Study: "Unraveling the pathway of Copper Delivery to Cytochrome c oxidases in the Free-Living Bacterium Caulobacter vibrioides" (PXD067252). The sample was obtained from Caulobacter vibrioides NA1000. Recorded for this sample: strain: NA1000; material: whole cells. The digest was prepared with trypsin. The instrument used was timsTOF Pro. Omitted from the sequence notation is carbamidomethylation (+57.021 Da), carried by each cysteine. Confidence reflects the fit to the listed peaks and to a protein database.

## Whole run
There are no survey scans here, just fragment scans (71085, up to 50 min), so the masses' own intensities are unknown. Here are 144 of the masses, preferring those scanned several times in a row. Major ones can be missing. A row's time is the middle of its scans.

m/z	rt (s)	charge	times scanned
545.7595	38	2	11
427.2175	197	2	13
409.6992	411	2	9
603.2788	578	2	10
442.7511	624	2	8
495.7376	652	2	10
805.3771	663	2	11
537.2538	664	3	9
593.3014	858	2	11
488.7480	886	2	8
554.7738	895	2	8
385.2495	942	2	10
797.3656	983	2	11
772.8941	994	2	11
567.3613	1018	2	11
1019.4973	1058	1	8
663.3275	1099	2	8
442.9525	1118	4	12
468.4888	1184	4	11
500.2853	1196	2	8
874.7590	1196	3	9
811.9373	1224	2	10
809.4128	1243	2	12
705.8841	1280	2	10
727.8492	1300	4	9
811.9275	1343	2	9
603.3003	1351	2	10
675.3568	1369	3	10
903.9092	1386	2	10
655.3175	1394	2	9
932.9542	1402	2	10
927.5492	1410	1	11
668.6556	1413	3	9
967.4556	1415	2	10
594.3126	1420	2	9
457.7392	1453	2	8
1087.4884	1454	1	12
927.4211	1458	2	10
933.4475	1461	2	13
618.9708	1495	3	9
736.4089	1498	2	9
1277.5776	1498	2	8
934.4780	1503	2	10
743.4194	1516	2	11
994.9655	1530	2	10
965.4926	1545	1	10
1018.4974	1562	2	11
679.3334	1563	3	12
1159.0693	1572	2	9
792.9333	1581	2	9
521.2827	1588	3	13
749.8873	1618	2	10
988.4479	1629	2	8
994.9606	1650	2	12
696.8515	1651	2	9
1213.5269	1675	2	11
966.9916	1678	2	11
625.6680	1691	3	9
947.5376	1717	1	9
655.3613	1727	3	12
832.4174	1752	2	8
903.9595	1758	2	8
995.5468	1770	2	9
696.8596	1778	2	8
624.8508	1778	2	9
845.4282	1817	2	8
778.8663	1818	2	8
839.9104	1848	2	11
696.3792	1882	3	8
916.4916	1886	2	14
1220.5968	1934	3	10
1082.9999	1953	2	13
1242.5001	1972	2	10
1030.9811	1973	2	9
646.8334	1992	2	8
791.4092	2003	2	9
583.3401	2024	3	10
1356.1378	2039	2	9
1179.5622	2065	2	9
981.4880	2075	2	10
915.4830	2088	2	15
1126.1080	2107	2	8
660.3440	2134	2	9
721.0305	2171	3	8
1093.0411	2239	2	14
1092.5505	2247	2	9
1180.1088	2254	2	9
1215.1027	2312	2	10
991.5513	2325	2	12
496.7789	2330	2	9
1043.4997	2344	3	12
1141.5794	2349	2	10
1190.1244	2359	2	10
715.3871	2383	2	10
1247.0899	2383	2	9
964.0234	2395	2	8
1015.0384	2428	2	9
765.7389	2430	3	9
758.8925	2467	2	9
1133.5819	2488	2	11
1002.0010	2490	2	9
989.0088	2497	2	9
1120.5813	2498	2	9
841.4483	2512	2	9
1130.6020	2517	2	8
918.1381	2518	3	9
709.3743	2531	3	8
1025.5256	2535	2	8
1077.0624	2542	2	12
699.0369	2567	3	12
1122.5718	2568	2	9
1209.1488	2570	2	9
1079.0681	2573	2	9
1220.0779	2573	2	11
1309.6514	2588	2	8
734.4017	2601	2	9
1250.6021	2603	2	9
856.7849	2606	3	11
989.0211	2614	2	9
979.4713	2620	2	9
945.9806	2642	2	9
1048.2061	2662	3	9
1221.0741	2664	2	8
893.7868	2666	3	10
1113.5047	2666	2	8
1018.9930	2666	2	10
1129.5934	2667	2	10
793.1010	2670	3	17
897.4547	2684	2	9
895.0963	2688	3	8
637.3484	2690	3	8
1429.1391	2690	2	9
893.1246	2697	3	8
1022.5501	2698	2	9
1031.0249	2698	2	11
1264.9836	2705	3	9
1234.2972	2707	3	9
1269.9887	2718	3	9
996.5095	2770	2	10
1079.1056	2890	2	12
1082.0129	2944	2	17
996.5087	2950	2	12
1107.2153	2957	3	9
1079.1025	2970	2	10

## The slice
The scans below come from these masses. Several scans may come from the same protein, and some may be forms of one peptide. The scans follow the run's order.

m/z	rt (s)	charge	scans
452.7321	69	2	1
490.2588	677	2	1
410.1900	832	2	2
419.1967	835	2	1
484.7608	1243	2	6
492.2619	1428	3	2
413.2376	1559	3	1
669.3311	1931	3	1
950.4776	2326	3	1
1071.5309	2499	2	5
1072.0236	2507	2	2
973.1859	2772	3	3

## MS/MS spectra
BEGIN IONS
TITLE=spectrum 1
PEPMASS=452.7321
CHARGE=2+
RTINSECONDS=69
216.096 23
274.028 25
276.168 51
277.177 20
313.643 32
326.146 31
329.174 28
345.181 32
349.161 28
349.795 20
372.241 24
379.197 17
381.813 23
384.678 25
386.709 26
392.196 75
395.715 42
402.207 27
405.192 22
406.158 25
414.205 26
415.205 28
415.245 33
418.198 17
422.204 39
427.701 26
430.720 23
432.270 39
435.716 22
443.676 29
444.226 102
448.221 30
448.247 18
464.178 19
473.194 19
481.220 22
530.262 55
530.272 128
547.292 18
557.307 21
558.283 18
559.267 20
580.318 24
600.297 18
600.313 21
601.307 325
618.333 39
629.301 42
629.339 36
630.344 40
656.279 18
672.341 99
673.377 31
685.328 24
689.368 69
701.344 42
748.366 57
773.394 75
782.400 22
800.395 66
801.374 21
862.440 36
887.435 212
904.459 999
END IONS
Best match: NTAADRTR
Assignment confidence: almost certain, 99%
Interpreted peaks:
- 216.10: b2
- 276.17: y2
- 386.71: y7-H2O++
- 395.72: y7++
- 415.25: y3-NH3
- 432.27: y3
- 444.23: precursor-NH3++
- 473.19: b5
- 530.27: y4-NH3
- 547.29: y4
- 600.31: y5-H2O
- 601.31: y5-NH3
- 618.33: y5
- 629.30: b6
- 672.34: y6-NH3
- 689.37: y6
- 773.39: y7-NH3
- 904.46: precursor

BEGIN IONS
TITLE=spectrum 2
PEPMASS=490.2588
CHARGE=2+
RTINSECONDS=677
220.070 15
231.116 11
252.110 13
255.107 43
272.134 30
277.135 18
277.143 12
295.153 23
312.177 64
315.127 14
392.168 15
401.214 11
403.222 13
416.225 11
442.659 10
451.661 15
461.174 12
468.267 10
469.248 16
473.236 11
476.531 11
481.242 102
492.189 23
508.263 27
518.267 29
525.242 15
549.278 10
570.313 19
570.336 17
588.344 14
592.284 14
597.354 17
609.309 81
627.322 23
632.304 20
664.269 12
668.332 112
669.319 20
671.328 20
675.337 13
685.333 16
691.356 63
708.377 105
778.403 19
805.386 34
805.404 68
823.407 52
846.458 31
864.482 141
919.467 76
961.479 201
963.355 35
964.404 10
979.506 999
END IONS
Best match: DRVTVD(-18.01)HR
Assignment confidence: highly likely, 85%
Also possible: another sequence or form [less likely, 15%]
Interpreted peaks:
- 255.11: b2-NH3
- 272.13: b2
- 295.15: y2-NH3
- 312.18: y2
- 392.17: y3-NH3
- 481.24: precursor-H2O++
- 508.26: y4
- 592.28: y5-NH3
- 609.31: y5
- 668.33: b6
- 691.36: y6-NH3
- 708.38: y6
- 805.40: b7
- 846.46: y7-H2O
- 864.48: y7
- 979.51: precursor

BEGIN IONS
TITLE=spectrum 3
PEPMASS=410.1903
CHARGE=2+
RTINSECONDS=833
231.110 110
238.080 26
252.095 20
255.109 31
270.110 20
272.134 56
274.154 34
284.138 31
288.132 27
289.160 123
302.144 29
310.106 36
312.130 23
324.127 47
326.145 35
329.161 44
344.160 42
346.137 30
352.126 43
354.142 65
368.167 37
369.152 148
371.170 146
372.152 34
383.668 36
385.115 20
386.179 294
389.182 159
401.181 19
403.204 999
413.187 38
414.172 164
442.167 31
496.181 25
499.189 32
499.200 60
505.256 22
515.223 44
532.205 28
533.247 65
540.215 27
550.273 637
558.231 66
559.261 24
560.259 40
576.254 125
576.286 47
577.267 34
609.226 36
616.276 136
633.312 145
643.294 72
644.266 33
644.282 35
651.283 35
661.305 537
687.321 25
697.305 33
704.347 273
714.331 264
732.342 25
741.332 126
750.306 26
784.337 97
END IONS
Best match: DAT(-18.01)FNNR
Assignment confidence: highly likely, 90%
Interpreted peaks:
- 252.10: b3-H2O
- 270.11: b3
- 272.13: y2-NH3
- 289.16: y2
- 344.16: y6-NH3++
- 386.18: y3-NH3
- 401.18: precursor-H2O++
- 403.20: y3
- 533.25: y4-NH3
- 550.27: y4
- 616.28: y5-NH3
- 633.31: y5
- 687.32: y6-NH3
- 704.35: y6

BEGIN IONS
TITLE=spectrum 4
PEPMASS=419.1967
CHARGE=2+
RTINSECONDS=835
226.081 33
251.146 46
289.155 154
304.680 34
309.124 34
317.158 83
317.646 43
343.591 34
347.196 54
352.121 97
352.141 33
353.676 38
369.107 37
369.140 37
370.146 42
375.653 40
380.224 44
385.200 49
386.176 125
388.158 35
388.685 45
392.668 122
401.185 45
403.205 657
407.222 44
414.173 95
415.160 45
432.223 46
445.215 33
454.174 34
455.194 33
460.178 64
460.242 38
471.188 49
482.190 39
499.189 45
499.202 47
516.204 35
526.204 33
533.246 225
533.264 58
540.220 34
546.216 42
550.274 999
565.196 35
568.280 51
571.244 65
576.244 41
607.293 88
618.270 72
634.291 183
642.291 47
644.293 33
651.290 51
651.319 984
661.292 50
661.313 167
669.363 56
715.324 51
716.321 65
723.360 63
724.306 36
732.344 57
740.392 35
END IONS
Relative to scan 3, this peptide measures about 18.01 Da heavier. Shared peaks include scan 3's y3 and y4. Moved by the same mass: scan 3's y5 to 651.32.
Best match: DATFNNR
Assignment confidence: highly likely, 90%
Interpreted peaks:
- 317.16: y5-H2O++
- 317.65: y5-NH3++
- 386.18: y3-NH3
- 403.21: y3
- 533.25: y4-NH3
- 550.27: y4
- 634.29: y5-NH3
- 651.32: y5

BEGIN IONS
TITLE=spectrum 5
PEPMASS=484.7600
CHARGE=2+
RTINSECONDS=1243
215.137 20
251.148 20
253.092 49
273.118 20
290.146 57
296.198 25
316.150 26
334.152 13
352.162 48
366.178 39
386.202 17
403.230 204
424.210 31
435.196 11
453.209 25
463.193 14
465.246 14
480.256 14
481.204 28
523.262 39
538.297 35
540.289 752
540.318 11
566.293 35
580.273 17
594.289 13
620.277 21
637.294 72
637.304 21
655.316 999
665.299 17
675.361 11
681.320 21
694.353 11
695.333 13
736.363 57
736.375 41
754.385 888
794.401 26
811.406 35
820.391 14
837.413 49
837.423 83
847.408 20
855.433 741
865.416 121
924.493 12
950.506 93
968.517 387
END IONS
Best match: LTVDHLDR
Assignment confidence: almost certain, 99%
Interpreted peaks:
- 215.14: b2
- 251.15: internal HL
- 253.09: internal DH
- 273.12: y2-NH3
- 290.15: y2
- 296.20: b3-H2O
- 316.15: internal TVD
- 352.16: internal VDH
- 366.18: internal DHL
- 386.20: y3-NH3
- 403.23: y3
- 453.21: internal TVDH
- 465.25: internal VDHL
- 481.20: internal DHLD
- 523.26: y4-NH3
- 538.30: a5
- 540.29: y4
- 566.29: b5
- 637.30: y5-H2O
- 655.32: y5
- 736.38: y6-H2O
- 754.39: y6
- 794.40: b7
- 837.42: y7-H2O
- 855.43: y7
- 968.52: precursor

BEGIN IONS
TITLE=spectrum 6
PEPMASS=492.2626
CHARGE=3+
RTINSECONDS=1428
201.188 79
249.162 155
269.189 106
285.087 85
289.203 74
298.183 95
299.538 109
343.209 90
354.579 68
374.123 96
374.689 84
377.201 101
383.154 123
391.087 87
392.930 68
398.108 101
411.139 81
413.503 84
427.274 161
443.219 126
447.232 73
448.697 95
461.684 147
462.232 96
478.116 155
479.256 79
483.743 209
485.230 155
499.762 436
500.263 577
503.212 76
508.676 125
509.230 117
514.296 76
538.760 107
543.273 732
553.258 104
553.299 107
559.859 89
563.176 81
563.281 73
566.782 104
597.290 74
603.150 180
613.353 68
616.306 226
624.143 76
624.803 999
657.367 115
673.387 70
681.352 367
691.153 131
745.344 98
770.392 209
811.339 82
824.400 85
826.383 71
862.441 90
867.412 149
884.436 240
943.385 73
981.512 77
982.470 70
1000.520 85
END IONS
Best match: LIYSPNDNNRIR
Assignment confidence: highly likely, 90%
Interpreted peaks:
- 427.27: y3-NH3
- 499.76: y8++
- 543.27: y9++
- 616.31: y10-NH3++
- 624.80: y10++
- 681.35: y11++
- 770.39: y6-NH3
- 884.44: y7-NH3

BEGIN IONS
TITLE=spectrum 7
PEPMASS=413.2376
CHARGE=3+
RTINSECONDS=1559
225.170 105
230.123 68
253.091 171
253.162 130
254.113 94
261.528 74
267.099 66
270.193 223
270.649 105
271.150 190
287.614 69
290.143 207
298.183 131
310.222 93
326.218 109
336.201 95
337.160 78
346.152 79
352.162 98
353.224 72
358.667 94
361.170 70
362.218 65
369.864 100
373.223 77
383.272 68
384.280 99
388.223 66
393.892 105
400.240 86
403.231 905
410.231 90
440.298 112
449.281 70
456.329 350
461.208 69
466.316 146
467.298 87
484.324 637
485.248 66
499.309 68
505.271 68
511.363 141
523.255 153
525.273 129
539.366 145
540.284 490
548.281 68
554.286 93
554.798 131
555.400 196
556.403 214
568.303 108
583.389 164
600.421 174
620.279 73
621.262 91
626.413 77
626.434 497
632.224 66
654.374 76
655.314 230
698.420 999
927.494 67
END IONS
Relative to scan 5, the neutral mass is about 269.19 Da heavier. Shared peaks include that scan's y2, y3, y4 and y5. Shifted by that mass: scan 5's b2 to 484.32 (b4 here).
Best match: IRLTVDHLDR
Assignment confidence: almost certain, 99%
Interpreted peaks:
- 253.09: internal DH
- 253.16: b2-NH3
- 270.19: b2
- 270.65: y4++
- 290.14: y2
- 352.16: internal VDH
- 383.27: b3
- 403.23: y3
- 456.33: a4
- 466.32: b4-H2O
- 467.30: b4-NH3
- 484.32: b4
- 523.26: y4-NH3
- 540.28: y4
- 555.40: a5
- 583.39: b5
- 655.31: y5
- 698.42: b6

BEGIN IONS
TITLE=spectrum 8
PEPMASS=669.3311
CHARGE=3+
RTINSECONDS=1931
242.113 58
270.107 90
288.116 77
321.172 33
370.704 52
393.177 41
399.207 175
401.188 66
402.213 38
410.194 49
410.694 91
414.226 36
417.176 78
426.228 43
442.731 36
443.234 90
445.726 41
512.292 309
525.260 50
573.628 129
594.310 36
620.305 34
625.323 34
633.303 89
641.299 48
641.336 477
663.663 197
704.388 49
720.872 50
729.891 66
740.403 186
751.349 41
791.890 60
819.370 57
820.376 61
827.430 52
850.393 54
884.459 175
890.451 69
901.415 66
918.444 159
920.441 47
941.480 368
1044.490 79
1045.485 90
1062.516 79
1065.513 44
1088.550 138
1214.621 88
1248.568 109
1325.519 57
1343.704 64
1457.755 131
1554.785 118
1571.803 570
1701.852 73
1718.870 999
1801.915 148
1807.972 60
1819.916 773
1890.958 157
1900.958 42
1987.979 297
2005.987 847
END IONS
Against scan 4, this peptide measures about 1168.59 Da heavier. Shifted by that mass: that scan's y3 to 1571.80 (y14 here), y4 to 1718.87 (y15 here), y5 to 1819.92 (y16 here).
Best match: DATFNNRVFGGSVELHSR
Assignment confidence: almost certain, 99%
Interpreted peaks:
- 270.11: b3-H2O
- 288.12: b3
- 321.17: y5++
- 370.70: y6++
- 399.21: y3
- 401.19: b7-H2O++
- 410.19: b7++
- 414.23: y7++
- 417.18: b4-H2O
- 442.73: y8++
- 512.29: y4
- 573.63: y15+++
- 594.31: y11++
- 641.34: y5
- 663.66: precursor-NH3+++
- 720.87: y13-NH3++
- 740.40: y6
- 819.37: b7
- 827.43: y7
- 884.46: y8
- 890.45: a8
- 901.42: b8-NH3
- 918.44: b8
- 941.48: y9
- 1065.51: b9
- 1088.55: y10
- 1248.57: b12-H2O
- 1343.70: y12
- 1457.76: y13
- 1554.79: y14-NH3
- 1571.80: y14
- 1701.85: y15-NH3
- 1718.87: y15
- 1801.92: y16-H2O
- 1819.92: y16
- 1890.96: y17
- 2005.99: precursor

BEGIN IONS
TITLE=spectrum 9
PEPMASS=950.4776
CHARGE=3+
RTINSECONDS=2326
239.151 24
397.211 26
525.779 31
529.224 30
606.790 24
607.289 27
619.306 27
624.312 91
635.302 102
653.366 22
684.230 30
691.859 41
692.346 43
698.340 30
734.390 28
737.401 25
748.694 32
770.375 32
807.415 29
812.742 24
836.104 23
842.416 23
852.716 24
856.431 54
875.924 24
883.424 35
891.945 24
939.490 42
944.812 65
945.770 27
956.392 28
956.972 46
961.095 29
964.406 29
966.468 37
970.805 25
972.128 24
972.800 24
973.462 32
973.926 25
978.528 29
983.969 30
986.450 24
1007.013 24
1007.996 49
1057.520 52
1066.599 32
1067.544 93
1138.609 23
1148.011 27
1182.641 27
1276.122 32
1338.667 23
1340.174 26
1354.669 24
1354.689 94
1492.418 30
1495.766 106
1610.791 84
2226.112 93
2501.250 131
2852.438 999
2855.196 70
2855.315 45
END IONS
Best match: VTVDHRFDGGQGLIDTAQTTLYWQK
Assignment confidence: highly likely, 90%
Interpreted peaks:
- 397.21: b4-H2O
- 606.79: b11++
- 607.29: y4-NH3
- 624.31: y4
- 635.30: b12++
- 734.39: y12++
- 737.40: y5
- 856.43: b16++
- 883.42: b17-NH3++
- 891.95: b17++
- 939.49: y7
- 944.81: precursor-NH3+++
- 1067.54: y8
- 1138.61: y9
- 1354.67: y11
- 1495.77: b14
- 1610.79: b15
- 2226.11: b21

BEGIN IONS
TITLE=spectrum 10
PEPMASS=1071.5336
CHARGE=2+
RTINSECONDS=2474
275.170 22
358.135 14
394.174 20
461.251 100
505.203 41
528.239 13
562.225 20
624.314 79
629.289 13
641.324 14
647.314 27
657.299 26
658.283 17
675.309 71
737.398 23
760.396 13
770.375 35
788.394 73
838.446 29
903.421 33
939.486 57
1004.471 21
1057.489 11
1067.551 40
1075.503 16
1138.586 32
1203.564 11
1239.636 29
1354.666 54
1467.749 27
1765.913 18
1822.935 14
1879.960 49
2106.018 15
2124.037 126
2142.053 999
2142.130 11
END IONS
Compared with scan 9, this peptide measures about 707.36 Da lighter. The peaks in common include scan 9's y4, y5, y7, y8, y9 and y11. Moved by the same mass: scan 9's b14 to 788.39 (b8 here), b15 to 903.42 (b9 here).
Best match: FDGGQGLIDTAQTTLYWQK
Assignment confidence: almost certain, 99%
Interpreted peaks:
- 275.17: y2
- 358.14: internal DGGQ
- 461.25: y3
- 505.20: b5
- 562.23: b6
- 624.31: y4
- 647.31: a7
- 657.30: b7-H2O
- 658.28: b7-NH3
- 675.31: b7
- 737.40: y5
- 760.40: a8
- 788.39: b8
- 838.45: y6
- 903.42: b9
- 939.49: y7
- 1004.47: b10
- 1057.49: b11-H2O
- 1067.55: y8
- 1075.50: b11
- 1138.59: y9
- 1203.56: b12
- 1239.64: y10
- 1354.67: y11
- 1467.75: y12
- 1765.91: y15
- 1822.94: y16
- 1879.96: y17
- 2142.05: precursor

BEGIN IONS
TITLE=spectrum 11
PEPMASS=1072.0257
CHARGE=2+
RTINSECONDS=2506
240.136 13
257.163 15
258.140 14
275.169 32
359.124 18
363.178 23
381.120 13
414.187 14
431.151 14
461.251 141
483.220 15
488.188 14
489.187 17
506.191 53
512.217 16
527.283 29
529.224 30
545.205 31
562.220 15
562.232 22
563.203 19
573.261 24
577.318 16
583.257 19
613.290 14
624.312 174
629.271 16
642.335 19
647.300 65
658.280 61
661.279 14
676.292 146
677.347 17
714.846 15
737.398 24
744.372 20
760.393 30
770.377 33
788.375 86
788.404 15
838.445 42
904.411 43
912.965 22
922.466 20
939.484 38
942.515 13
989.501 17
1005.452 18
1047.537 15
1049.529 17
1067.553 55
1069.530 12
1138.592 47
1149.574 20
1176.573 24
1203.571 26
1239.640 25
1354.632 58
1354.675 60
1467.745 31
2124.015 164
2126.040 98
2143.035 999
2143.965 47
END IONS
Relative to scan 10, this peptide measures about 0.98 Da heavier. Shared peaks include scan 10's y5, y6, y7, y8, y9, y10, y11 and y12. Shifted by that mass: that scan's b5 to 506.19, b6 to 563.20, b7 to 676.29, b9 to 904.41, b10 to 1005.45.
Best match: FDGGQ(+0.98)GLIDTAQTTLYWQK
Assignment confidence: highly likely, 90%
Interpreted peaks:
- 257.16: y2-H2O
- 258.14: y2-NH3
- 275.17: y2
- 461.25: y3
- 506.19: b5
- 545.21: b6-H2O
- 563.20: b6
- 624.31: y4
- 658.28: b7-H2O
- 676.29: b7
- 737.40: y5
- 838.45: y6
- 904.41: b9
- 922.47: y7-NH3
- 939.48: y7
- 1005.45: b10
- 1049.53: y8-H2O
- 1067.55: y8
- 1138.59: y9
- 1239.64: y10
- 1354.68: y11
- 1467.75: y12
- 2143.04: precursor

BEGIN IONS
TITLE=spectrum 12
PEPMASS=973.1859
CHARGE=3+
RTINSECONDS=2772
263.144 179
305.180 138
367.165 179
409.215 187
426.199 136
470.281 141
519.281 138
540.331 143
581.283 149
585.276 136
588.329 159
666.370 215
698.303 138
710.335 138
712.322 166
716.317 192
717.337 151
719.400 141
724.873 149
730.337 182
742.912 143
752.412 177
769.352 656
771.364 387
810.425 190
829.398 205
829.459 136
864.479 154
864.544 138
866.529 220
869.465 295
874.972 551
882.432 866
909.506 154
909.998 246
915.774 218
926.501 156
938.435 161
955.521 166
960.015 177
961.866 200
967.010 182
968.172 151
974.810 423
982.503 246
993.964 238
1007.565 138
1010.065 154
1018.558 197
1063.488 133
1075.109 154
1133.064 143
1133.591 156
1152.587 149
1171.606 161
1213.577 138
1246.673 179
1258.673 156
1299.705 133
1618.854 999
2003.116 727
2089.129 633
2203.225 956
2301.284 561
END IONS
Best match: DVDWTVLSAIAKPPLAATSVIGMTAFDK
Assignment confidence: highly likely, 90%
Interpreted peaks:
- 409.22: y3
- 581.28: y5
- 698.30: b6-H2O
- 712.32: y6
- 716.32: b6
- 752.41: y15-H2O++
- 769.35: y7
- 829.40: b7
- 874.97: b17++
- 882.43: y8
- 909.51: y18++
- 960.02: b19-H2O++
- 1018.56: b20++
- 1075.11: b21++
- 1171.61: b11
- 1246.67: b25-NH3++
- 1299.71: b12
- 1618.85: y16
- 2089.13: y21
- 2301.28: y23

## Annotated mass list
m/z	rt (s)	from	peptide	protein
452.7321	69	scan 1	NTAADRTR	hutA
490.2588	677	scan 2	DRVTVD(-18.01)HR	hutA
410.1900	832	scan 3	DAT(-18.01)FNNR	hutA
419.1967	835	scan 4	DATFNNR	hutA
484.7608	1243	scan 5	LTVDHLDR	hutA
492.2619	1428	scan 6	LIYSPNDNNRIR	hutA
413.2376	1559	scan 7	IRLTVDHLDR	hutA
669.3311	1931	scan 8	DATFNNRVFGGSVELHSR	hutA
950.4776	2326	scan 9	VTVDHRFDGGQGLIDTAQTTLYWQK	hutA
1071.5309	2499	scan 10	FDGGQGLIDTAQTTLYWQK	hutA
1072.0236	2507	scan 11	FDGGQ(+0.98)GLIDTAQTTLYWQK	hutA
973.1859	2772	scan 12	DVDWTVLSAIAKPPLAATSVIGMTAFDK	hutA

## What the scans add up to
- Scans 1, 2, 3, 4, 5, 6, 7, 8, 9, 10, 11 and 12: 10 peptides of TonB-dependent outer membrane channel HutA (hutA, A0A0H3CA06). These scans cover residues 260-307, 311-337 and 349-374 of its 733 residues.